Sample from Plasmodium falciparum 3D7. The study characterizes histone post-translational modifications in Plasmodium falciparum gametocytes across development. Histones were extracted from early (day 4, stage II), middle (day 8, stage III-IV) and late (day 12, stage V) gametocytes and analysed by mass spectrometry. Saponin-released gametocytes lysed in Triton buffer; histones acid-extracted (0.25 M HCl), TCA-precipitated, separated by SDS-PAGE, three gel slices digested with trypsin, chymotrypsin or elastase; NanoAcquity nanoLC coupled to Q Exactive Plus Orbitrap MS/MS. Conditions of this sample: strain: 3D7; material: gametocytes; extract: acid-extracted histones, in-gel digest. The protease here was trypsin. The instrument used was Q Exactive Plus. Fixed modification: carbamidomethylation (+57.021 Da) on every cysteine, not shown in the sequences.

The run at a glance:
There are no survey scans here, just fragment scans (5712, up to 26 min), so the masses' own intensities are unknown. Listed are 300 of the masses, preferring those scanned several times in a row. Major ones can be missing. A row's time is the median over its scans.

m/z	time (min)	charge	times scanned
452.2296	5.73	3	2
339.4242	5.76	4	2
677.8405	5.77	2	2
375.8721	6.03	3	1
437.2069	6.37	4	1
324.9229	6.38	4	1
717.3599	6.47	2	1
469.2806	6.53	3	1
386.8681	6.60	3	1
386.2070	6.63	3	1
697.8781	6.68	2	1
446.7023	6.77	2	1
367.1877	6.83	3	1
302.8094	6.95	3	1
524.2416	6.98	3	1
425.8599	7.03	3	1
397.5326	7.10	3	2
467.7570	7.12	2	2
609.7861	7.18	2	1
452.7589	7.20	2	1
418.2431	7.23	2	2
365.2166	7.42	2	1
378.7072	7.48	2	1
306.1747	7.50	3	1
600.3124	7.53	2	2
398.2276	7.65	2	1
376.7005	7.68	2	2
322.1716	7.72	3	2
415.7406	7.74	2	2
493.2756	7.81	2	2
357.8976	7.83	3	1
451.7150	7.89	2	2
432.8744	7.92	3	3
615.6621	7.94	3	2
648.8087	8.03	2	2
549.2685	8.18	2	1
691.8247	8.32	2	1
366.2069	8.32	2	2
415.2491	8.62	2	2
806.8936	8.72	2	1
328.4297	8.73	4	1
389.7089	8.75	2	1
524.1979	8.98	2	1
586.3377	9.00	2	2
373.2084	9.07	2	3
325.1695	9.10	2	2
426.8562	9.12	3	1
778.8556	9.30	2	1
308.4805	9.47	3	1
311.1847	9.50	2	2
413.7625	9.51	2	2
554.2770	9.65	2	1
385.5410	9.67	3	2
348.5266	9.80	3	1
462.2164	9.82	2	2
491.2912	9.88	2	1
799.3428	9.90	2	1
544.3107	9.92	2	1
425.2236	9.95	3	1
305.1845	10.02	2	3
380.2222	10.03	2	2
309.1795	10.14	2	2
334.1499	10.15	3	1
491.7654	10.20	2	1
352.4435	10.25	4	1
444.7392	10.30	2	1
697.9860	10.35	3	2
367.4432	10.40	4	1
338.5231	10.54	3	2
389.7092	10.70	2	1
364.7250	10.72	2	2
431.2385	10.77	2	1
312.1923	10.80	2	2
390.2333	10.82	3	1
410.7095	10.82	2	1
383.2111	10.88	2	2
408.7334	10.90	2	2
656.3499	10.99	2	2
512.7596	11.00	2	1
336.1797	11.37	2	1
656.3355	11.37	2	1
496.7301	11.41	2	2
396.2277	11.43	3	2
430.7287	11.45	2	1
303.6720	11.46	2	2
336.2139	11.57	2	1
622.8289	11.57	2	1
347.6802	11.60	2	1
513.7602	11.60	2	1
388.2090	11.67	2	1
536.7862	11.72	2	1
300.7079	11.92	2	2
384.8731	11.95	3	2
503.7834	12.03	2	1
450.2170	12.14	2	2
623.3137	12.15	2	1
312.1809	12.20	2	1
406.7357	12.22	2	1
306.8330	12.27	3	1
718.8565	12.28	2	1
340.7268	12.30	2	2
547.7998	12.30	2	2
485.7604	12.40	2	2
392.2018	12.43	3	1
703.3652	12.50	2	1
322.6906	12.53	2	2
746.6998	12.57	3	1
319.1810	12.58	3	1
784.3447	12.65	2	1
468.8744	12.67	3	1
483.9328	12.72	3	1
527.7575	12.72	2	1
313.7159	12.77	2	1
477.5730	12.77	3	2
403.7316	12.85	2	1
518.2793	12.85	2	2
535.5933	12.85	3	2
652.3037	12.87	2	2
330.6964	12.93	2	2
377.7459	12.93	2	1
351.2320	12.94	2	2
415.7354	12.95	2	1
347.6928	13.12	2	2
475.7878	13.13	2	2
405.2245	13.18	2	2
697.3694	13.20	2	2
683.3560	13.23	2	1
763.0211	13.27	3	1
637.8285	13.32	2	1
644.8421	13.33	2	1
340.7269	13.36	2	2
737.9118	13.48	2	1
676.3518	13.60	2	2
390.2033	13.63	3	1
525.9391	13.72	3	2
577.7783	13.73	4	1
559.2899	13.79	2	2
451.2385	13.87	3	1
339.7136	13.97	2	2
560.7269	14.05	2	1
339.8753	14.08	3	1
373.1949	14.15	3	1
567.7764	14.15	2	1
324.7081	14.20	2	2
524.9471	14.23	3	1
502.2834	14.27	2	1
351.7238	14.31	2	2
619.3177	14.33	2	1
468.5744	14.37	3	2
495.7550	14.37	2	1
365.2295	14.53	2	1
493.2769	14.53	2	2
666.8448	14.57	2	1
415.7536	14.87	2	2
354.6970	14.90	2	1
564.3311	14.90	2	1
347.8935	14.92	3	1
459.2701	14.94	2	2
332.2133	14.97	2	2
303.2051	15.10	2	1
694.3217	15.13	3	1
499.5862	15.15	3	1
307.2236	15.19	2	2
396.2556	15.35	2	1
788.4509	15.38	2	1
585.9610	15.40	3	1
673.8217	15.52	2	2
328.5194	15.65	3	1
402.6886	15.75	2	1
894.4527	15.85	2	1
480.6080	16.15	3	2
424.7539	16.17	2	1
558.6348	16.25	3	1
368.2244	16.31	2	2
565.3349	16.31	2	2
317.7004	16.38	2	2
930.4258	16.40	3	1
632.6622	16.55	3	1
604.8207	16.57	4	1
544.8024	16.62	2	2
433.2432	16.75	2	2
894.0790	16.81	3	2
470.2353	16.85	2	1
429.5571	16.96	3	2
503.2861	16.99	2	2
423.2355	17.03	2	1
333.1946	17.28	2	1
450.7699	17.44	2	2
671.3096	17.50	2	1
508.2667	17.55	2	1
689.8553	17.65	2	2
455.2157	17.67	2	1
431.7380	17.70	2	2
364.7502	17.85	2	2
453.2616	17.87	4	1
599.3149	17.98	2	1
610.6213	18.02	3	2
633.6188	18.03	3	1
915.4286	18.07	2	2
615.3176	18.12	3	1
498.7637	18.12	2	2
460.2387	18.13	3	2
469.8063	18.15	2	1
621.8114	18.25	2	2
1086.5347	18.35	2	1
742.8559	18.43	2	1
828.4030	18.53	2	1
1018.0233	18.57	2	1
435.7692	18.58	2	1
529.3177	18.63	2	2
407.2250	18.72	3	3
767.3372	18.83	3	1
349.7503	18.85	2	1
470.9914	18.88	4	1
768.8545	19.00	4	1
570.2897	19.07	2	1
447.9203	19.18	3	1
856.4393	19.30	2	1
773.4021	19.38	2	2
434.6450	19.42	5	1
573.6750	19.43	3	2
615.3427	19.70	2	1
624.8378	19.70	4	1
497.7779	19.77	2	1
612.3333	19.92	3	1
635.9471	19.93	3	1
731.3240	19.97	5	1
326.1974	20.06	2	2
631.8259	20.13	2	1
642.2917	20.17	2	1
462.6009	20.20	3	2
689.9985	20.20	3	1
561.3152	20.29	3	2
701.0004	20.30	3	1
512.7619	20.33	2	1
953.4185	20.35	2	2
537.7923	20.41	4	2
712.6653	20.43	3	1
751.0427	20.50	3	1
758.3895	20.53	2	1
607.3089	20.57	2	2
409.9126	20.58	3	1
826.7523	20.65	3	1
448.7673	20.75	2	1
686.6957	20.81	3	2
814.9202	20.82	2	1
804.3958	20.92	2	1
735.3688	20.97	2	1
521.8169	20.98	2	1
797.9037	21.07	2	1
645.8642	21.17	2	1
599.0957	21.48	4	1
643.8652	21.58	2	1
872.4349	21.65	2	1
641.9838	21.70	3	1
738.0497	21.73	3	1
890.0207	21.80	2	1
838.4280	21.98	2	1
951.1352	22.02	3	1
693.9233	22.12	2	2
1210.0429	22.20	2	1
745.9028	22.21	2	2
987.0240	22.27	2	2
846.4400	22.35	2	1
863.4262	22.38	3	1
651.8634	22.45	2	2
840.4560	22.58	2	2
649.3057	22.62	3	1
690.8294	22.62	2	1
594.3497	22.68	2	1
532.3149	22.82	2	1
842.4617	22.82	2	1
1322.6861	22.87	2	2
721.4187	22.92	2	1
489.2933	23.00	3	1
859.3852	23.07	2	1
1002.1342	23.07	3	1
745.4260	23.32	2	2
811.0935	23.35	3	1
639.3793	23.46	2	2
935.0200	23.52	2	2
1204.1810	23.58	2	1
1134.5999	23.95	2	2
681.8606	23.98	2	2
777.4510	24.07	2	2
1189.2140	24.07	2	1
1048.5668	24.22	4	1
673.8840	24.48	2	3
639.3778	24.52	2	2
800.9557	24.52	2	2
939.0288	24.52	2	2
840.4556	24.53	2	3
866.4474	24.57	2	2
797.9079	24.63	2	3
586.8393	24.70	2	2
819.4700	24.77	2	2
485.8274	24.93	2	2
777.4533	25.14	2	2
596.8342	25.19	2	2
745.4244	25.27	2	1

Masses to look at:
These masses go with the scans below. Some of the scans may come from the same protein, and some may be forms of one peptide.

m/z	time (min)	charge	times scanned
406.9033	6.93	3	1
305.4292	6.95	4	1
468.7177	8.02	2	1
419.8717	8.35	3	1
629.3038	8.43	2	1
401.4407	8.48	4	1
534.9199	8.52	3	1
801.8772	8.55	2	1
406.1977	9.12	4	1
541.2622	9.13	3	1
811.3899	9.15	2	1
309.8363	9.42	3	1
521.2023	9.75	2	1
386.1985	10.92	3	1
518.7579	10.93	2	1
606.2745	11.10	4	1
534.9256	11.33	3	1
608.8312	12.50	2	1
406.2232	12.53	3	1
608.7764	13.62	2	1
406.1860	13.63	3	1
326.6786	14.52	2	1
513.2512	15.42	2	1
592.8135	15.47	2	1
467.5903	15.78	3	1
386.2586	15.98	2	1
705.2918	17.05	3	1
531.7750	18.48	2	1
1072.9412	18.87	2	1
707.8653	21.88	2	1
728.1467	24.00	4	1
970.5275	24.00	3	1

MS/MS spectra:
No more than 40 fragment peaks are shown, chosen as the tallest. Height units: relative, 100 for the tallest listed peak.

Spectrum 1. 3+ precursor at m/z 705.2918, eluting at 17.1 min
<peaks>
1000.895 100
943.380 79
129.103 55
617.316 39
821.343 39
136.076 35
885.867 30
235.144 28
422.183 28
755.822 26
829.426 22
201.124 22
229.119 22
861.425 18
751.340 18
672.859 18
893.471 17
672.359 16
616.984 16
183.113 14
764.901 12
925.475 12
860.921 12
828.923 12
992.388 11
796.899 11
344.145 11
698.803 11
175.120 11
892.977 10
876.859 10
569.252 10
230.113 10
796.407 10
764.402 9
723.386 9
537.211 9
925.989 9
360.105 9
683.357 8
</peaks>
Hits:
1. IDDEMNCVRDDTLDCSR | 99%
Protein: Merozoite surface protein 8 (PF3D7_0502400, Q8I476)
Peak identities:
- 175.120: y1
- 201.124: a2
- 229.119: b2
- 344.145: b3
- 360.105: int(DDE)
- 422.183: y3
- 537.211: y4
- 569.252: y9^2
- 698.803: y11^2
- 751.340: y6
- 755.822: y12^2
- 821.343: y13^2
- 876.859: y14-H2O^2
- 885.867: y14^2
- 943.380: y15^2
- 992.388: y16-NH3^2
- 1000.895: y16^2

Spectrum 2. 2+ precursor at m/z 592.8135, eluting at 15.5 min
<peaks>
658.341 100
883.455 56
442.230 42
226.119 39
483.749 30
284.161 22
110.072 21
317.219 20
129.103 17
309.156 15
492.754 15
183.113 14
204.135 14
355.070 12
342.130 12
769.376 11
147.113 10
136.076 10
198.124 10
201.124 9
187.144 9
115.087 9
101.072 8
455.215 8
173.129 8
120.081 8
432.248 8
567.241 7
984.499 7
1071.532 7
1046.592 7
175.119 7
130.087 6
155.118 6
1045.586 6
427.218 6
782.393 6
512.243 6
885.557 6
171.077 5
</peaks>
Hits:
1. LSTPQPEDIGK | 99%
Protein: T-complex protein 1 subunit theta (PF3D7_0214000, O96220)
Peak identities:
- 101.072: imm Q
- 129.103: y1-H2O
- 130.087: y1-NH3
- 147.113: y1
- 173.129: a2
- 183.113: b2-H2O
- 198.124: int(PQ-CO)
- 201.124: b2
- 204.135: y2
- 226.119: int(PQ)
- 284.161: b3-H2O
- 317.219: y3
- 342.130: int(PED)
- 432.248: y4
- 442.230: y8^2
- 455.215: int(PEDI)
- 483.749: y9-H2O^2
- 492.754: y9^2
- 567.241: int(PQPED)
- 658.341: y6
- 769.376: y7-NH3
- 883.455: y8
- 984.499: y9
- 1071.532: y10

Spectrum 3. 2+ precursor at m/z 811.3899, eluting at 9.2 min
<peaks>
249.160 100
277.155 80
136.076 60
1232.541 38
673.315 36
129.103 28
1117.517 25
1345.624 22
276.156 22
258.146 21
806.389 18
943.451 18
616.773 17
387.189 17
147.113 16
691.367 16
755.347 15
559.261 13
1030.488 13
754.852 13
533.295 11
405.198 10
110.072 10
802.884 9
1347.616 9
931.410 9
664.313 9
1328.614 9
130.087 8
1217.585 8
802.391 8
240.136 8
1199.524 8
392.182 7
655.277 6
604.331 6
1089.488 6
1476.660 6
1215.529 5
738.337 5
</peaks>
Hits:
1. LYIDSSHDSAKEEK | 99%
Protein: CX3CL1-binding protein 1 (CBP1, Q8I2D9)
Peak identities:
- 110.072: imm H
- 129.103: y1-H2O
- 130.087: y1-NH3
- 136.076: imm Y
- 147.113: y1
- 249.160: a2
- 258.146: y2-H2O
- 276.156: y2
- 277.155: b2
- 387.189: y3-H2O
- 392.182: int(YID)
- 405.198: y3
- 533.295: y4
- 559.261: y10^2
- 604.331: y5
- 616.773: y11^2
- 664.313: y12-H2O^2
- 673.315: y12^2
- 691.367: y6
- 738.337: b13^2
- 754.852: y13^2
- 802.391: precursor-H2O^2
- 802.884: precursor-NH3^2
- 806.389: y7
- 931.410: b8
- 943.451: y8
- 1030.488: y9
- 1089.488: b10
- 1117.517: y10
- 1217.585: b11
- 1232.541: y11
- 1328.614: b12-H2O
- 1345.624: y12

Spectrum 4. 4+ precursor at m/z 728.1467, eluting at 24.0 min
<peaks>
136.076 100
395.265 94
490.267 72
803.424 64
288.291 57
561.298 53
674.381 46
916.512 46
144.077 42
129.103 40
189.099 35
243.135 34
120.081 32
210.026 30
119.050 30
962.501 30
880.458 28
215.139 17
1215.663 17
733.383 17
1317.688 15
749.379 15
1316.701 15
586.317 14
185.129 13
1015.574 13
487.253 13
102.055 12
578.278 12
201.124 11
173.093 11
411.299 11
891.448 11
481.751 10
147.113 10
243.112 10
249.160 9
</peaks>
Hits:
1. VGSTAAVYAAAILEYLTAEVLELAGNATK | 99%
Protein: Histone H2A (PF3D7_0320900, O97320)
Peak identities:
- 102.055: imm E
- 129.103: a2
- 136.076: imm Y
- 147.113: y1
- 173.093: int(TA)
- 185.129: int(AI)
- 215.139: int(LT)
- 243.135: int(LE)
- 487.253: b6
- 490.267: y5
- 561.298: y6
- 586.317: b7
- 674.381: y7
- 749.379: b8
- 803.424: y8
- 891.448: b10
- 916.512: y9
- 962.501: b11
- 1015.574: y10
- 1215.663: y12
- 1316.701: y13
- 1317.688: b14

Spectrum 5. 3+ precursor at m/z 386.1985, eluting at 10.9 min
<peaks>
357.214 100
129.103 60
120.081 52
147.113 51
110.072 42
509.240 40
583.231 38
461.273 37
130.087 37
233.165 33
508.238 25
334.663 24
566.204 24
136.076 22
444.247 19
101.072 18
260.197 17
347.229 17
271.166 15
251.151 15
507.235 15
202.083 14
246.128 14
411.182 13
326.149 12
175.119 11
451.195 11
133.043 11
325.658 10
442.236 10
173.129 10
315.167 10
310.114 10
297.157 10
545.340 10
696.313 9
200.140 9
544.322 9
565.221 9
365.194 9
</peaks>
Hits:
1. CIHDGINSIK | 99%
Protein: T-complex protein 1 subunit theta (PF3D7_0214000, O96220)
Peak identities:
- 110.072: imm H
- 129.103: y1-H2O
- 130.087: y1-NH3
- 133.043: a1
- 147.113: y1
- 246.128: a2
- 260.197: y2
- 297.157: int(INS-H2O)
- 310.114: int(HDG)
- 315.167: int(INS)
- 347.229: y3
- 365.194: y7-NH3^2
- 411.182: b3
- 442.236: y8^2
- 444.247: y4-NH3
- 461.273: y4
- 565.221: b5-H2O
- 583.231: b5
- 696.313: b6

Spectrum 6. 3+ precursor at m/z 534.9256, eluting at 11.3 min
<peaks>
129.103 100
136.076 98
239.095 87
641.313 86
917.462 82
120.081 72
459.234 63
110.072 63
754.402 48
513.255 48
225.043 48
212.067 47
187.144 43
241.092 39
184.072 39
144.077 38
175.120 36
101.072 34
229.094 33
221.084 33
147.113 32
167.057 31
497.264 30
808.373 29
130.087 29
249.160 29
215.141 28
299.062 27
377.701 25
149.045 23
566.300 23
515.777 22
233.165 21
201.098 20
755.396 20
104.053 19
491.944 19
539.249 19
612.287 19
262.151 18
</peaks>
Hits:
1. NNNETIYIQNHSR | 99%
Protein: Uncharacterized protein (PF3D7_1007800, Q8IJW5)
Peak identities:
- 101.072: imm Q
- 110.072: imm H
- 136.076: imm Y
- 175.120: y1
- 187.144: int(TI-CO)
- 201.098: a2
- 212.067: b2-NH3
- 215.141: int(TI)
- 229.094: b2
- 262.151: y2
- 377.701: y6^2
- 459.234: y7^2
- 513.255: y4
- 515.777: y8^2
- 566.300: y9^2
- 641.313: y5
- 754.402: y6
- 917.462: y7

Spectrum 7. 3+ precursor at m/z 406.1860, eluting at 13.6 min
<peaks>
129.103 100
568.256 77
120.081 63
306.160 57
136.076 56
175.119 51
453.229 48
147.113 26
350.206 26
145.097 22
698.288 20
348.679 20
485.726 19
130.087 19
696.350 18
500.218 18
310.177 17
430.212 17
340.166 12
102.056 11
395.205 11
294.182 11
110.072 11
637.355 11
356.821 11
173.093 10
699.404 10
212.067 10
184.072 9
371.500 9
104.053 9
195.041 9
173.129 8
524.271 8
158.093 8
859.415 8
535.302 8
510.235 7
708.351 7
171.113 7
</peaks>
Hits:
1. NNEYKDFMR | 99%
Protein: CX3CL1-binding protein 1 (CBP1, Q8I2D9)
Peak identities:
- 102.056: imm E
- 104.053: imm M
- 120.081: imm F
- 136.076: imm Y
- 158.093: y1-NH3
- 175.119: y1
- 212.067: b2-NH3
- 306.160: y2
- 340.166: y5-NH3^2
- 348.679: y5^2
- 430.212: y6^2
- 453.229: y3
- 485.726: y7-H2O^2
- 568.256: y4
- 696.350: y5
- 859.415: y6

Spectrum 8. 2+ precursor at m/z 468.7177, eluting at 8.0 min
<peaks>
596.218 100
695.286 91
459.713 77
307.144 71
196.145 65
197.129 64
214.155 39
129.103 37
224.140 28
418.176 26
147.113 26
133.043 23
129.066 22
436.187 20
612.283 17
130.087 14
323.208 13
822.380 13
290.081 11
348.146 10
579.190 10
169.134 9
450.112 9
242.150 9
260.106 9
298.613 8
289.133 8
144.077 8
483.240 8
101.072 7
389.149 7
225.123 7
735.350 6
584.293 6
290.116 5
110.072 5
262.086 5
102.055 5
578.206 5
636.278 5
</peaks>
Hits:
1. QIVCECK | 99%
Protein: Merozoite surface protein 8 (PF3D7_0502400, Q8I476)
Peak identities:
- 101.072: a1
- 102.055: imm E
- 129.103: y1-H2O
- 130.087: y1-NH3
- 133.043: imm C(cam)
- 147.113: y1
- 214.155: a2
- 224.140: b2-H2O
- 225.123: b2-NH3
- 242.150: b2
- 260.106: int(VC)
- 262.086: int(CE-CO)
- 289.133: y2-H2O
- 290.081: int(CE)
- 290.116: y2-NH3
- 298.613: y4^2
- 307.144: y2
- 323.208: b3-H2O
- 348.146: y5^2
- 389.149: int(VCE)
- 418.176: y3-H2O
- 436.187: y3
- 450.112: int(CEC)
- 459.713: precursor-H2O^2
- 483.240: b4-H2O
- 578.206: y4-H2O
- 579.190: y4-NH3
- 596.218: y4
- 612.283: b5-H2O
- 695.286: y5

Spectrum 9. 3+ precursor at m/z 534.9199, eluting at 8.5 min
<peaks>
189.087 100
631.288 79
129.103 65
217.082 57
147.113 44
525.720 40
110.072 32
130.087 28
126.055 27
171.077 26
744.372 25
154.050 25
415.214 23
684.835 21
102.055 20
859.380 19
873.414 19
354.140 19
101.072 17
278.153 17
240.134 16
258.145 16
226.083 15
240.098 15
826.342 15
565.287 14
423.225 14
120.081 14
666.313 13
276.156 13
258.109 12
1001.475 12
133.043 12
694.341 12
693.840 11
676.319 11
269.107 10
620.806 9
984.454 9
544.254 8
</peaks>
Hits:
1. SEEQKQEISEHMK | 99%
Protein: CX3CL1-binding protein 1 (CBP1, Q8I2D9)
Peak identities:
- 101.072: imm Q
- 102.055: imm E
- 110.072: imm H
- 129.103: y1-H2O
- 130.087: y1-NH3
- 147.113: y1
- 189.087: a2
- 217.082: b2
- 240.098: int(EQ-H2O)
- 258.109: int(EQ)
- 269.107: int(HM)
- 278.153: y2
- 354.140: int(SEH)
- 415.214: y3
- 544.254: y4
- 565.287: y9^2
- 620.806: y10-NH3^2
- 631.288: y5
- 684.835: y11-H2O^2
- 693.840: y11^2
- 694.341: y11^2 M+1
- 744.372: y6
- 859.380: b7
- 873.414: y7
- 984.454: y8-NH3
- 1001.475: y8

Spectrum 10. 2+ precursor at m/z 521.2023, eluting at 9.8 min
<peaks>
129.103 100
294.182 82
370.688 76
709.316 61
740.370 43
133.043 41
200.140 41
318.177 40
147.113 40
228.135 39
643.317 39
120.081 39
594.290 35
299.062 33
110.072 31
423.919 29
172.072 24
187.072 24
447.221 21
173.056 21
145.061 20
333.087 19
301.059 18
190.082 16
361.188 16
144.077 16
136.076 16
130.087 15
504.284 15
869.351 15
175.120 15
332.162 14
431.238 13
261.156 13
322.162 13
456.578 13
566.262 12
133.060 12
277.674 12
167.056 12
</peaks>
Hits:
1. DGCDFEGNK | 99%
Protein: Serine/arginine-rich splicing factor 1 (PF3D7_0517300, Q8I3T5)
Peak identities:
- 120.081: imm F
- 129.103: y1-H2O
- 130.087: y1-NH3
- 133.043: imm C(cam)
- 145.061: a2
- 147.113: y1
- 173.056: b2
- 261.156: y2
- 318.177: y3
- 333.087: b3
- 447.221: y4
- 594.290: y5
- 709.316: y6
- 869.351: y7

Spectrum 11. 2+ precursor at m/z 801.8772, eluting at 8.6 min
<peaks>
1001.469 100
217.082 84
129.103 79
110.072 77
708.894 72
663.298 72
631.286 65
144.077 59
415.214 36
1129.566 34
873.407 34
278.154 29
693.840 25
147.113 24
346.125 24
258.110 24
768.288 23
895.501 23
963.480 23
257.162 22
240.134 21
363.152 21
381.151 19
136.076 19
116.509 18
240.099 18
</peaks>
The same neutral mass as scan 9, at another charge and at about the same time. Shared peaks include scan 9's b2, y1, y2, y3, y5, y7, y8 and y11^2.
Hits:
1. SEEQKQEISEHMK | 99%
Protein: CX3CL1-binding protein 1 (CBP1, Q8I2D9)
Peak identities:
- 110.072: imm H
- 129.103: y1-H2O
- 147.113: y1
- 217.082: b2
- 240.099: int(EQ-H2O)
- 257.162: int(QK)
- 258.110: int(EQ)
- 278.154: y2
- 346.125: b3
- 415.214: y3
- 631.286: y5
- 663.298: b11^2
- 693.840: y11^2
- 873.407: y7
- 1001.469: y8
- 1129.566: y9

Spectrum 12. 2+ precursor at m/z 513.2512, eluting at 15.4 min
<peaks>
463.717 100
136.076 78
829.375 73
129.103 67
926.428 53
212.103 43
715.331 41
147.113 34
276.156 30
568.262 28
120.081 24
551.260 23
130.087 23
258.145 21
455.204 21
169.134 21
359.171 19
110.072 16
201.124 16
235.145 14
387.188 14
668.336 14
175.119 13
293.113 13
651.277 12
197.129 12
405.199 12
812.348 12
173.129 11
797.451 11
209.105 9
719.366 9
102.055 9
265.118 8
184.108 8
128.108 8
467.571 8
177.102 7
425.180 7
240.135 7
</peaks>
Hits:
1. VPNFYEEK | 99%
Protein: T-complex protein 1 subunit theta (PF3D7_0214000, O96220)
Peak identities:
- 102.055: imm E
- 120.081: imm F
- 129.103: y1-H2O
- 130.087: y1-NH3
- 136.076: imm Y
- 147.113: y1
- 169.134: a2
- 184.108: int(PN-CO)
- 197.129: b2
- 212.103: int(PN)
- 258.145: y2-H2O
- 265.118: int(YE-CO)
- 276.156: y2
- 293.113: int(YE)
- 359.171: int(PNF)
- 387.188: y3-H2O
- 405.199: y3
- 425.180: int(NFY)
- 455.204: y7-NH3^2
- 463.717: y7^2
- 568.262: y4
- 651.277: int(PNFYE)
- 715.331: y5
- 812.348: y6-NH3
- 829.375: y6
- 926.428: y7

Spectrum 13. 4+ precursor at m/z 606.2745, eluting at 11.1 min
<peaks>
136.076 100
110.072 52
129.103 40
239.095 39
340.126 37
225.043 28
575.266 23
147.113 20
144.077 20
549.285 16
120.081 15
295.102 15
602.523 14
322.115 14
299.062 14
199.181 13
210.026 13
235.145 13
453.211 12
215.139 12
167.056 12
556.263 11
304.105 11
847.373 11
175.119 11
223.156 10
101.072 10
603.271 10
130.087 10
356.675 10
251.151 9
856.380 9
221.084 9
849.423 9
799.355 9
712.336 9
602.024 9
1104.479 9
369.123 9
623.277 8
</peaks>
Hits:
1. DSHITSAQNNHIYDNYNCKK | 90%
Protein: T-complex protein 1 subunit theta (PF3D7_0214000, O96220)
Peak identities:
- 101.072: imm Q
- 110.072: imm H
- 129.103: y1-H2O
- 130.087: y1-NH3
- 136.076: imm Y
- 147.113: y1
- 215.139: int(IT)
- 223.156: int(HI-CO)
- 251.151: int(HI)
- 322.115: b3-H2O
- 340.126: b3
- 356.675: y5^2
- 453.211: b4
- 549.285: y4
- 602.024: precursor-NH3^4
- 603.271: b11^2
- 623.277: b6-H2O
- 712.336: b7
- 847.373: b15-NH3^2
- 1104.479: y8

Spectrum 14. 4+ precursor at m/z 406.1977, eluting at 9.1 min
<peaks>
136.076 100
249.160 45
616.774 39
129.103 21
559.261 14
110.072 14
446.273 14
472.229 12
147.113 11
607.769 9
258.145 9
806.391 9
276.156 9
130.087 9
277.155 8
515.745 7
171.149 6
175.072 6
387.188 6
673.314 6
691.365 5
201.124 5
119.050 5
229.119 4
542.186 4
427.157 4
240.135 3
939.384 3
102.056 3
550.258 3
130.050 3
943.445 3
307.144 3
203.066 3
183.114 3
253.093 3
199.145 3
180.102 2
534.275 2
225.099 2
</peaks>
Same neutral mass as scan 3, at another charge and at about the same time. Recurring here: that scan's y1, y2, y6, y7, y8, y10^2, y11^2 and y12^2.
Hits:
1. LYIDSSHDSAKEEK | 99%
Protein: CX3CL1-binding protein 1 (CBP1, Q8I2D9)
Peak identities:
- 102.056: imm E
- 110.072: imm H
- 129.103: y1-H2O
- 130.087: y1-NH3
- 136.076: imm Y
- 147.113: y1
- 175.072: int(SS)
- 201.124: int(ID-CO)
- 203.066: int(DS)
- 225.099: int(SH)
- 229.119: int(ID)
- 249.160: a2
- 253.093: int(HD)
- 258.145: y2-H2O
- 276.156: y2
- 277.155: b2
- 387.188: y3-H2O
- 427.157: int(DSSH)
- 472.229: y8^2
- 515.745: y9^2
- 550.258: y10-H2O^2
- 559.261: y10^2
- 607.769: y11-H2O^2
- 616.774: y11^2
- 673.314: y12^2
- 691.365: y6
- 806.391: y7
- 943.445: y8

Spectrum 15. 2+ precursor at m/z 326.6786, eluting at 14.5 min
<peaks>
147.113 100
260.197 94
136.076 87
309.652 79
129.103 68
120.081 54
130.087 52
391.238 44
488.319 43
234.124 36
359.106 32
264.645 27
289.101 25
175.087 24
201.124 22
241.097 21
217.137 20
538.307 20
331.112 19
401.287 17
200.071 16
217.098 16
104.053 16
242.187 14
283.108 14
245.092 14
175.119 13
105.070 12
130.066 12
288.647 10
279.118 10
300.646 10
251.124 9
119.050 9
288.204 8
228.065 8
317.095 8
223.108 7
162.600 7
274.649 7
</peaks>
Hits: unknown

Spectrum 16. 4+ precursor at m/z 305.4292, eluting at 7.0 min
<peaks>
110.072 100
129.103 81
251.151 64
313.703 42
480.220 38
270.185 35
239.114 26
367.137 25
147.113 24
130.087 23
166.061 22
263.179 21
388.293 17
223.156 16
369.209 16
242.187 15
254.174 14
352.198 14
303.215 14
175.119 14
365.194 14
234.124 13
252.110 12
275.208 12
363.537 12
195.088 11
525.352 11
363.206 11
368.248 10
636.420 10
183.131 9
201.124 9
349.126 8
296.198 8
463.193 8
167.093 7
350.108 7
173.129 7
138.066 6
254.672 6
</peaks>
Hits:
1. IHNDLTHLKK | 99%
Protein: CX3CL1-binding protein 1 (CBP1, Q8I2D9)
Peak identities:
- 110.072: imm H
- 129.103: y1-H2O
- 130.087: y1-NH3
- 147.113: y1
- 223.156: a2
- 239.114: int(TH)
- 242.187: int(LK)
- 251.151: b2
- 252.110: int(HN)
- 263.179: y4^2
- 275.208: y2
- 313.703: y5^2
- 352.198: int(LTH)
- 365.194: b3
- 367.137: int(HND)
- 369.209: y9^3
- 388.293: y3
- 463.193: b4-NH3
- 480.220: b4
- 525.352: y4

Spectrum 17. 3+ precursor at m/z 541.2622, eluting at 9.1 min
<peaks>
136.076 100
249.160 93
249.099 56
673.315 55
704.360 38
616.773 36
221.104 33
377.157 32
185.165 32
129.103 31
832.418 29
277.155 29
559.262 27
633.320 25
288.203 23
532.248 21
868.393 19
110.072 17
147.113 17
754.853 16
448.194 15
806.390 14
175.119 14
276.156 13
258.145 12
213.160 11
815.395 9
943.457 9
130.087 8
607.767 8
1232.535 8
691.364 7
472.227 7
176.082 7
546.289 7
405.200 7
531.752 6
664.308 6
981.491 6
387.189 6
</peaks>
The same neutral mass as scan 3, in a different charge state and at about the same time. Shared peaks include that scan's y6, y7, y8, y10^2, y11, y11^2, y12^2 and y13^2.
Hits:
1. LYIDSSHDSAKEEK | 99%
Protein: CX3CL1-binding protein 1 (CBP1, Q8I2D9)
Peak identities:
- 110.072: imm H
- 129.103: y1-H2O
- 130.087: y1-NH3
- 136.076: imm Y
- 147.113: y1
- 249.160: a2
- 258.145: y2-H2O
- 276.156: y2
- 277.155: b2
- 387.189: y3-H2O
- 405.200: y3
- 472.227: y8^2
- 559.262: y10^2
- 607.767: y11-H2O^2
- 616.773: y11^2
- 664.308: y12-H2O^2
- 673.315: y12^2
- 691.364: y6
- 754.853: y13^2
- 806.390: y7
- 943.457: y8
- 1232.535: y11

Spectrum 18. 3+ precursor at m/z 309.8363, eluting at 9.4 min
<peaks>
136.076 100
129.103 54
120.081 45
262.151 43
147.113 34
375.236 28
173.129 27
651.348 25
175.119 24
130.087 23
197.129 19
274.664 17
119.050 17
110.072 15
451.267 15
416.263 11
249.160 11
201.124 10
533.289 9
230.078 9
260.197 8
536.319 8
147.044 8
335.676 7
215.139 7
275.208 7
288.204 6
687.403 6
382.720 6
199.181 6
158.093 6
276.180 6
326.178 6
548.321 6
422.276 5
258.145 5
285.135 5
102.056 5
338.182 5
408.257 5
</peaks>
Hits:
1. YIDNFKK | 99%
Protein: T-complex protein 1 subunit theta (PF3D7_0214000, O96220)
Peak identities:
- 120.081: imm F
- 129.103: y1-H2O
- 130.087: y1-NH3
- 136.076: imm Y
- 147.113: y1
- 230.078: int(DN)
- 249.160: a2
- 275.208: y2
- 326.178: y5^2
- 382.720: y6^2
- 422.276: y3
- 536.319: y4
- 651.348: y5

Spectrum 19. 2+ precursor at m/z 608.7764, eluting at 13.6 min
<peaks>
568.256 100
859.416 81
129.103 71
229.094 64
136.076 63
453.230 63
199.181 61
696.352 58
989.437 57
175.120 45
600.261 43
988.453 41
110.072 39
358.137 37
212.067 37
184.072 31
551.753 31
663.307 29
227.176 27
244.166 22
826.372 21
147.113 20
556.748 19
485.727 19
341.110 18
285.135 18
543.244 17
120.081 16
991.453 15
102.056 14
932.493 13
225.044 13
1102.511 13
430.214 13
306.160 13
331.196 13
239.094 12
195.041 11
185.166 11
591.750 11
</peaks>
Same neutral mass as scan 7, at another charge and at about the same time. Recurring here: scan 7's y1, y2, y3, y4, y5, y6 and y6^2.
Hits:
1. NNEYKDFMR | 99%
Protein: CX3CL1-binding protein 1 (CBP1, Q8I2D9)
Peak identities:
- 102.056: imm E
- 120.081: imm F
- 136.076: imm Y
- 175.120: y1
- 212.067: b2-NH3
- 229.094: b2
- 306.160: y2
- 341.110: b3-NH3
- 358.137: b3
- 430.214: y6^2
- 453.230: y3
- 485.727: y7-H2O^2
- 543.244: y8-NH3^2
- 551.753: y8^2
- 568.256: y4
- 600.261: precursor-NH3^2
- 696.352: y5
- 859.416: y6
- 988.453: y7
- 1102.511: y8

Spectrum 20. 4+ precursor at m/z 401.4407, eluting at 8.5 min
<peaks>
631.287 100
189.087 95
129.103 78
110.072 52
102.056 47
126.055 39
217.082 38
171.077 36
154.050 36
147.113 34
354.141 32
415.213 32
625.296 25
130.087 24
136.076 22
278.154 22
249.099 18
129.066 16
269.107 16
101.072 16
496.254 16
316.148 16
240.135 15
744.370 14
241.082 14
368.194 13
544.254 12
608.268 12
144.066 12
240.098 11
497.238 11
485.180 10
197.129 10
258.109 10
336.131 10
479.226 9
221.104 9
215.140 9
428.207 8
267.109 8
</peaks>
The same neutral mass as scan 9, at another charge and at about the same time. Shared peaks include that scan's b2, y1, y2, y3, y4, y5 and y6.
Hits:
1. SEEQKQEISEHMK | 99%
Protein: CX3CL1-binding protein 1 (CBP1, Q8I2D9)
Peak identities:
- 101.072: imm Q
- 102.056: imm E
- 110.072: imm H
- 129.103: y1-H2O
- 130.087: y1-NH3
- 147.113: y1
- 189.087: a2
- 217.082: b2
- 240.098: int(EQ-H2O)
- 249.099: int(EH-H2O)
- 258.109: int(EQ)
- 267.109: int(EH)
- 269.107: int(HM)
- 278.154: y2
- 316.148: y5^2
- 336.131: int(SEH-H2O)
- 354.141: int(SEH)
- 415.213: y3
- 428.207: y7-H2O^2
- 485.180: int(SEHM)
- 544.254: y4
- 631.287: y5
- 744.370: y6

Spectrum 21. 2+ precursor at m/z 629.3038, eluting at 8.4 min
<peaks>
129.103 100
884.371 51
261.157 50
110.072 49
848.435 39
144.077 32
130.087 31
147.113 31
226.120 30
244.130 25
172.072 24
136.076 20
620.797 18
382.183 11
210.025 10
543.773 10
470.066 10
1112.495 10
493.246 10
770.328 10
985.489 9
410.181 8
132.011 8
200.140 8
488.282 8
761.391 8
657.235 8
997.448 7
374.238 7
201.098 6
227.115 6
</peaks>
Hits:
1. GNTHSCININK | 99%
Protein: T-complex protein 1 subunit theta (PF3D7_0214000, O96220)
Peak identities:
- 110.072: imm H
- 129.103: y1-H2O
- 130.087: y1-NH3
- 144.077: a2
- 147.113: y1
- 172.072: b2
- 244.130: y2-NH3
- 261.157: y2
- 374.238: y3
- 382.183: a4
- 410.181: b4
- 488.282: y4
- 493.246: y8^2
- 543.773: y9^2
- 620.797: precursor-NH3^2
- 657.235: b6
- 761.391: y6
- 770.328: b7
- 848.435: y7
- 884.371: b8
- 985.489: y8
- 997.448: b9

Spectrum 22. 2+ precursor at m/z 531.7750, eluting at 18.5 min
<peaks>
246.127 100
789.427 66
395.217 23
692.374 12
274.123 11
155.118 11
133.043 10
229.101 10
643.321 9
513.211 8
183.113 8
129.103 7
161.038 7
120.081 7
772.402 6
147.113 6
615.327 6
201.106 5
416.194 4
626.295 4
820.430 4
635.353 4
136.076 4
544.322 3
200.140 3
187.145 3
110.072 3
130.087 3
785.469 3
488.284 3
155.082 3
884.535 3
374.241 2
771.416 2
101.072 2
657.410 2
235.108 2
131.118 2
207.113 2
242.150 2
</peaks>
Hits:
1. CLPGFNNIK | 99%
Protein: Merozoite surface protein 8 (PF3D7_0502400, Q8I476)
Peak identities:
- 120.081: imm F
- 129.103: y1-H2O
- 130.087: y1-NH3
- 133.043: a1
- 147.113: y1
- 155.082: int(PG)
- 246.127: a2
- 274.123: b2
- 374.241: y3
- 395.217: y7^2
- 416.194: int(PGFN)
- 488.284: y4
- 635.353: y5
- 643.321: int(PGFNNI)
- 692.374: y6
- 772.402: y7-NH3
- 789.427: y7

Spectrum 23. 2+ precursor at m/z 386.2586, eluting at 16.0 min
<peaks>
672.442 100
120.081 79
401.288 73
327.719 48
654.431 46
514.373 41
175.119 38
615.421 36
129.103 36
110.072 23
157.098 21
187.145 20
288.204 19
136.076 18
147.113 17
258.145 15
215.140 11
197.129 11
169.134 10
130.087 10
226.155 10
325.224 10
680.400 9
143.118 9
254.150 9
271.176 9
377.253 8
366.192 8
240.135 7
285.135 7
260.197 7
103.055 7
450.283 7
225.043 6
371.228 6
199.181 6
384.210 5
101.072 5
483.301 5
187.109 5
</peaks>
Hits:
1. VGTIILR | 99%
Protein: T-complex protein 1 subunit theta (PF3D7_0214000, O96220)
Peak identities:
- 129.103: a2
- 157.098: b2
- 175.119: y1
- 187.145: int(TI-CO)
- 197.129: int(TI-H2O)
- 215.140: int(TI)
- 240.135: b3-H2O
- 258.145: b3
- 271.176: y2-NH3
- 288.204: y2
- 327.719: y6-H2O^2
- 371.228: b4
- 377.253: precursor-H2O^2
- 401.288: y3
- 514.373: y4
- 615.421: y5
- 654.431: y6-H2O
- 672.442: y6

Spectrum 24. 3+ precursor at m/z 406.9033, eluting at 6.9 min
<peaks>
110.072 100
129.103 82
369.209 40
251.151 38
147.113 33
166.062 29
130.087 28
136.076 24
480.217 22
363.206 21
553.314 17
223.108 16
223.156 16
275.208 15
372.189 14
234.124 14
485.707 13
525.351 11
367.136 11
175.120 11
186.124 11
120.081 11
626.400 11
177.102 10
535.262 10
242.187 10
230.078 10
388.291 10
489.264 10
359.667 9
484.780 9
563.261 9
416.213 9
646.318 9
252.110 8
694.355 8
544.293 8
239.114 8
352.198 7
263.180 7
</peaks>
Same neutral mass as scan 16, in a different charge state and at about the same time. Recurring here: that scan's b2, b4, y1, y2, y3, y4, y4^2 and y9^3.
Hits:
1. IHNDLTHLKK | 99%
Protein: CX3CL1-binding protein 1 (CBP1, Q8I2D9)
Peak identities:
- 110.072: imm H
- 129.103: y1-H2O
- 130.087: y1-NH3
- 147.113: y1
- 223.156: a2
- 230.078: int(ND)
- 239.114: int(TH)
- 242.187: int(LK)
- 251.151: b2
- 252.110: int(HN)
- 263.180: y4^2
- 275.208: y2
- 352.198: int(LTH)
- 367.136: int(HND)
- 369.209: y9^3
- 388.291: y3
- 416.213: b7^2
- 480.217: b4
- 484.780: y8^2
- 525.351: y4
- 553.314: y9^2
- 626.400: y5
- 694.355: b6

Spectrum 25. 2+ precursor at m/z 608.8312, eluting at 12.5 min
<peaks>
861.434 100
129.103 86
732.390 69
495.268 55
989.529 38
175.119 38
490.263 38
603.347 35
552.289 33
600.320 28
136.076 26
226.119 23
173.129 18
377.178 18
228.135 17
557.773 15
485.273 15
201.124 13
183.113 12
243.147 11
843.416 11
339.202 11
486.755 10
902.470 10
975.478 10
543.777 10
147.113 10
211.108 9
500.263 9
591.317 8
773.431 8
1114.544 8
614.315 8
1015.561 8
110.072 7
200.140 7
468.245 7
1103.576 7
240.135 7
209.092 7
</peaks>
Hits:
1. LNKEEILSDR | 99%
Protein: ATP synthase-associated protein, putative (PF3D7_1303000, Q8IET5)
Peak identities:
- 173.129: int(LS-CO)
- 175.119: y1
- 183.113: int(LS-H2O)
- 200.140: a2
- 201.124: int(LS)
- 211.108: b2-NH3
- 228.135: b2
- 243.147: int(NK)
- 339.202: b3-NH3
- 377.178: y3
- 468.245: b4-NH3
- 485.273: b4
- 486.755: y8-NH3^2
- 490.263: y4
- 495.268: y8^2
- 543.777: y9-NH3^2
- 552.289: y9^2
- 600.320: precursor-NH3^2
- 603.347: y5
- 614.315: b5
- 732.390: y6
- 843.416: y7-H2O
- 861.434: y7
- 989.529: y8
- 1103.576: y9

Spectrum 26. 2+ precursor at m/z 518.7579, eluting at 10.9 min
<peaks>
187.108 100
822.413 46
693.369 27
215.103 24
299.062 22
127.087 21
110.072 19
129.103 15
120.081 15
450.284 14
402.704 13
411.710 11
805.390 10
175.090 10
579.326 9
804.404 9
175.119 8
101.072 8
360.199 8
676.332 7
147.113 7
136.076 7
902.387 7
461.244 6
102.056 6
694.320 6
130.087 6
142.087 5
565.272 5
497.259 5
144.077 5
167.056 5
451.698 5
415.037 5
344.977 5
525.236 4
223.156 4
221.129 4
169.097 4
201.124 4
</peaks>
Hits:
1. DVENEFRK | 99%
Protein: Serine/arginine-rich splicing factor 1 (PF3D7_0517300, Q8I3T5)
Peak identities:
- 102.056: imm E
- 120.081: imm F
- 129.103: y1-H2O
- 130.087: y1-NH3
- 147.113: y1
- 187.108: a2
- 215.103: b2
- 402.704: y6-H2O^2
- 411.710: y6^2
- 450.284: y3
- 461.244: y7^2
- 579.326: y4
- 693.369: y5
- 804.404: y6-H2O
- 805.390: y6-NH3
- 822.413: y6

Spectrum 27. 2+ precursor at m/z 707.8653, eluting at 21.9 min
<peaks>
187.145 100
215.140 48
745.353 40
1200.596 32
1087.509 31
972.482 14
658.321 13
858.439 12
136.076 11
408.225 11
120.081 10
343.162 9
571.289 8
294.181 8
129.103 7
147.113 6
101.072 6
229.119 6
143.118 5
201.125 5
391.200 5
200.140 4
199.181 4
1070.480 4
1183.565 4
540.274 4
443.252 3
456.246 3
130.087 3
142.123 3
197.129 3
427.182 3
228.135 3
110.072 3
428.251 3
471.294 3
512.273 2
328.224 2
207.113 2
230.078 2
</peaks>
Hits:
1. TLLDNLSSYNFK | 99%
Protein: ATP synthase-associated protein, putative (PF3D7_1303000, Q8IET5)
Peak identities:
- 120.081: imm F
- 129.103: y1-H2O
- 130.087: y1-NH3
- 136.076: imm Y
- 147.113: y1
- 187.145: a2
- 197.129: b2-H2O
- 200.140: int(NL-CO)
- 201.125: int(LS)
- 215.140: b2
- 228.135: int(NL)
- 229.119: int(LD)
- 230.078: int(DN)
- 294.181: y2
- 328.224: b3
- 343.162: int(LDN)
- 391.200: y3-NH3
- 408.225: y3
- 443.252: b4
- 456.246: int(LLDN)
- 540.274: b5-NH3
- 571.289: y4
- 658.321: y5
- 745.353: y6
- 858.439: y7
- 972.482: y8
- 1070.480: y9-NH3
- 1087.509: y9
- 1183.565: y10-NH3
- 1200.596: y10

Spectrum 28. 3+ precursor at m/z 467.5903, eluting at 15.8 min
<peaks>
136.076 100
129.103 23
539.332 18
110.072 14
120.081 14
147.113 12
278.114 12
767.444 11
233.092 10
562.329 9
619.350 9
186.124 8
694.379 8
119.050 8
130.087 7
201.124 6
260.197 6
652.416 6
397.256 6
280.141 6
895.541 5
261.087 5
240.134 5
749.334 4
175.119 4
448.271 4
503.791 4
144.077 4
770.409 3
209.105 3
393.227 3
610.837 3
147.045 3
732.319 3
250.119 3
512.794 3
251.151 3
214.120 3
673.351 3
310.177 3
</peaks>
Hits:
1. YNVEKDIAAHIK | 99%
Protein: Dynein light chain (PF3D7_1213600, Q8I5R9)
Peak identities:
- 110.072: imm H
- 129.103: y1-H2O
- 130.087: y1-NH3
- 136.076: imm Y
- 147.113: y1
- 186.124: int(NV-CO)
- 209.105: int(AH)
- 214.120: int(NV)
- 250.119: a2
- 251.151: int(HI)
- 260.197: y2
- 261.087: b2-NH3
- 278.114: b2
- 280.141: int(AAH)
- 393.227: int(IAAH)
- 397.256: y3
- 448.271: y8^2
- 503.791: y9-H2O^2
- 512.794: y9^2
- 539.332: y5
- 562.329: y10^2
- 610.837: y11-NH3^2
- 619.350: y11^2
- 652.416: y6
- 732.319: b6-NH3
- 767.444: y7
- 895.541: y8

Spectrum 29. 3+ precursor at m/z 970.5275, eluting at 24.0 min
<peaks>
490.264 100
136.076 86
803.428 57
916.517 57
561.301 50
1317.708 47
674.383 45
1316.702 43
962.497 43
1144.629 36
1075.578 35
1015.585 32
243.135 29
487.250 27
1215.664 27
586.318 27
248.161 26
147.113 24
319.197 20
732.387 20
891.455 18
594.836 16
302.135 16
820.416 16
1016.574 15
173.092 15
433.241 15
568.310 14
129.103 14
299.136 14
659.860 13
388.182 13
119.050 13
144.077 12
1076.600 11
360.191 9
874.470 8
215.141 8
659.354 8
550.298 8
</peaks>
The same neutral mass as scan 4, at another charge and at about the same time. Shared peaks include that scan's y5, y6, y7, y8, y9, y10, y12 and y13.
Hits:
1. VGSTAAVYAAAILEYLTAEVLELAGNATK | 99%
Protein: Histone H2A (PF3D7_0320900, O97320)
Peak identities:
- 129.103: a2
- 136.076: imm Y
- 147.113: y1
- 173.092: int(TA)
- 215.141: int(LT)
- 243.135: int(LE)
- 248.161: y2
- 302.135: int(TAE)
- 319.197: y3
- 433.241: y4
- 487.250: b6
- 490.264: y5
- 561.301: y6
- 568.310: b7-H2O
- 586.318: b7
- 674.383: y7
- 803.428: y8
- 820.416: b9
- 891.455: b10
- 916.517: y9
- 962.497: b11
- 1015.585: y10
- 1075.578: b12
- 1144.629: y11
- 1215.664: y12
- 1316.702: y13
- 1317.708: b14

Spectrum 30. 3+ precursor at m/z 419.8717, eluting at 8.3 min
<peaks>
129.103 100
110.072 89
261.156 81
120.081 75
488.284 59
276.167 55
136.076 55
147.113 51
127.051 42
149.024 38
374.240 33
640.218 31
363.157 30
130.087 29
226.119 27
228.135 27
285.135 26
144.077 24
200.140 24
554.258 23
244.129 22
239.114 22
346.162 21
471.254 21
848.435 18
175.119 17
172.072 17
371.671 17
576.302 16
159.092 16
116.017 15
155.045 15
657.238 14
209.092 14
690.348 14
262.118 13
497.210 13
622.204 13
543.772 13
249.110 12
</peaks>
Same neutral mass as scan 21, in a different charge state and at about the same time. The peaks in common include that scan's b2, b6, y1, y2, y3, y4, y7 and y9^2.
Hits:
1. GNTHSCININK | 99%
Protein: T-complex protein 1 subunit theta (PF3D7_0214000, O96220)
Peak identities:
- 110.072: imm H
- 129.103: y1-H2O
- 130.087: y1-NH3
- 144.077: a2
- 147.113: y1
- 155.045: b2-NH3
- 172.072: b2
- 200.140: int(IN-CO)
- 228.135: int(IN)
- 239.114: int(TH)
- 244.129: y2-NH3
- 249.110: b5^2
- 261.156: y2
- 374.240: y3
- 471.254: y4-NH3
- 488.284: y4
- 497.210: b5
- 543.772: y9^2
- 640.218: b6-NH3
- 657.238: b6
- 848.435: y7

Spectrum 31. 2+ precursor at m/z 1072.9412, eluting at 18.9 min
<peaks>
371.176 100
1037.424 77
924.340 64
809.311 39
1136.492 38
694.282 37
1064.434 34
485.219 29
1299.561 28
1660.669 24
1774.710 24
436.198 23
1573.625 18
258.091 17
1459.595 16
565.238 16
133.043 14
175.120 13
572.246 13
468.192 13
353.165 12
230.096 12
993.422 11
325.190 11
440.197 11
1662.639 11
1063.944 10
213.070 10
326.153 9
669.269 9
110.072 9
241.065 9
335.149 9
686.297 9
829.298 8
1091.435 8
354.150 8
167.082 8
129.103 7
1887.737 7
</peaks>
Hits:
1. CPLNSNCYVIDDEETCR | 99%
Protein: Merozoite surface protein 8 (PF3D7_0502400, Q8I476)
Peak identities:
- 133.043: a1
- 175.120: y1
- 230.096: a2
- 258.091: b2
- 325.190: int(PLN)
- 335.149: y2
- 353.165: b3-H2O
- 371.176: b3
- 436.198: y3
- 468.192: b4-NH3
- 485.219: b4
- 565.238: y4
- 572.246: b5
- 669.269: b6-NH3
- 686.297: b6
- 694.282: y5
- 809.311: y6
- 829.298: b7-NH3
- 924.340: y7
- 1037.424: y8
- 1063.944: precursor-H2O^2
- 1064.434: precursor-NH3^2
- 1091.435: b9-NH3
- 1136.492: y9
- 1299.561: y10
- 1459.595: y11
- 1573.625: y12
- 1660.669: y13
- 1774.710: y14

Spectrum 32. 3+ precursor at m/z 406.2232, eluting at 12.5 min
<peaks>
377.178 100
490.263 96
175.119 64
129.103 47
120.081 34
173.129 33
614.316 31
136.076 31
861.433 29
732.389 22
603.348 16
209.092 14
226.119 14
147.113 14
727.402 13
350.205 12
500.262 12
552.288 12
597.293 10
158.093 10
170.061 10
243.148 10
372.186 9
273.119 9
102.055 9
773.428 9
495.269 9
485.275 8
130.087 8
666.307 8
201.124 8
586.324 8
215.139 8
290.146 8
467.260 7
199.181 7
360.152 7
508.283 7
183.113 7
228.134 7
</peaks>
The same neutral mass as scan 25, in a different charge state and at about the same time. Recurring here: scan 25's y1, y3, y4, y5, y6, y7, y8^2 and y9^2.
Hits:
1. LNKEEILSDR | 99%
Protein: ATP synthase-associated protein, putative (PF3D7_1303000, Q8IET5)
Peak identities:
- 102.055: imm E
- 158.093: y1-NH3
- 173.129: int(LS-CO)
- 175.119: y1
- 183.113: int(LS-H2O)
- 201.124: int(LS)
- 228.134: b2
- 243.148: int(NK)
- 273.119: y2-NH3
- 290.146: y2
- 360.152: y3-NH3
- 372.186: int(NKE)
- 377.178: y3
- 467.260: b4-H2O
- 485.275: b4
- 490.263: y4
- 495.269: y8^2
- 552.288: y9^2
- 586.324: y5-NH3
- 597.293: b5-NH3
- 603.348: y5
- 614.316: b5
- 727.402: b6
- 732.389: y6
- 861.433: y7

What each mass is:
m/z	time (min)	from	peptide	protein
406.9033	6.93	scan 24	IHNDLTHLKK	CBP1
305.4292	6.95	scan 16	IHNDLTHLKK	CBP1
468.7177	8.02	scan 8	QIVCECK	Merozoite surface protein 8 (Q8I476)
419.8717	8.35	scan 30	GNTHSCININK	T-complex protein 1 subunit theta (O96220)
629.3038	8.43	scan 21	GNTHSCININK	T-complex protein 1 subunit theta (O96220)
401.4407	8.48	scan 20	SEEQKQEISEHMK	CBP1
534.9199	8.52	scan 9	SEEQKQEISEHMK	CBP1
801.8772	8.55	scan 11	SEEQKQEISEHMK	CBP1
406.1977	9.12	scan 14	LYIDSSHDSAKEEK	CBP1
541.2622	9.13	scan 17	LYIDSSHDSAKEEK	CBP1
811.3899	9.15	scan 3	LYIDSSHDSAKEEK	CBP1
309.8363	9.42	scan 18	YIDNFKK	T-complex protein 1 subunit theta (O96220)
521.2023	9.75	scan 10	DGCDFEGNK	Serine/arginine-rich splicing factor 1 (Q8I3T5)
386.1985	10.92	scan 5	CIHDGINSIK	T-complex protein 1 subunit theta (O96220)
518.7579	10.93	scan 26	DVENEFRK	Serine/arginine-rich splicing factor 1 (Q8I3T5)
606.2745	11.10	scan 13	DSHITSAQNNHIYDNYNCKK	T-complex protein 1 subunit theta (O96220)
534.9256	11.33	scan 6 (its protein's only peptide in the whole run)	NNNETIYIQNHSR	Uncharacterized protein (Q8IJW5) (rests on one peptide)
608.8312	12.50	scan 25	LNKEEILSDR	ATP synthase-associated protein, putative (Q8IET5)
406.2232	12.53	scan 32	LNKEEILSDR	ATP synthase-associated protein, putative (Q8IET5)
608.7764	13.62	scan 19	NNEYKDFMR	CBP1
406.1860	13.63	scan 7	NNEYKDFMR	CBP1
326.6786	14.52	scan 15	unassigned	-
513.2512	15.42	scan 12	VPNFYEEK	T-complex protein 1 subunit theta (O96220)
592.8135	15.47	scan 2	LSTPQPEDIGK	T-complex protein 1 subunit theta (O96220)
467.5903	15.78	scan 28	YNVEKDIAAHIK	Dynein light chain (Q8I5R9)
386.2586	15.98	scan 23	VGTIILR	T-complex protein 1 subunit theta (O96220)
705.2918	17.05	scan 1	IDDEMNCVRDDTLDCSR	Merozoite surface protein 8 (Q8I476)
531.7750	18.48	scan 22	CLPGFNNIK	Merozoite surface protein 8 (Q8I476)
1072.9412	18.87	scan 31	CPLNSNCYVIDDEETCR	Merozoite surface protein 8 (Q8I476)
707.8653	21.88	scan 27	TLLDNLSSYNFK	ATP synthase-associated protein, putative (Q8IET5)
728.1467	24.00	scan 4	VGSTAAVYAAAILEYLTAEVLELAGNATK	Histone H2A (O97320)
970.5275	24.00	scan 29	VGSTAAVYAAAILEYLTAEVLELAGNATK	Histone H2A (O97320)

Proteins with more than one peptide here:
- Scans 1, 8, 22 and 31: 4 peptides of Merozoite surface protein 8 (PF3D7_0502400, Q8I476). These scans cover residues 498-540 and 557-563 of its 597 residues.
- Scans 2, 5, 12, 13, 18, 21, 23 and 30: 7 peptides of T-complex protein 1 subunit theta (PF3D7_0214000, O96220). These scans cover residues 148-155, 278-284, 335-345, 369-375, 388-397 and 471-501 of its 542 residues.
- Scans 3, 7, 9, 11, 14, 16, 17, 19, 20 and 24: 4 peptides of CX3CL1-binding protein 1 (CBP1, Q8I2D9). These scans cover residues 84-96, 101-114, 125-133 and 141-150 of its 243 residues.
- Scans 10 and 26: 2 peptides of Serine/arginine-rich splicing factor 1 (PF3D7_0517300, Q8I3T5). These scans cover residues 23-30 and 67-75 of its 298 residues.
- Scans 25, 27 and 32: 2 peptides of ATP synthase-associated protein, putative (PF3D7_1303000, Q8IET5). These scans cover residues 68-77 and 93-104 of its 117 residues.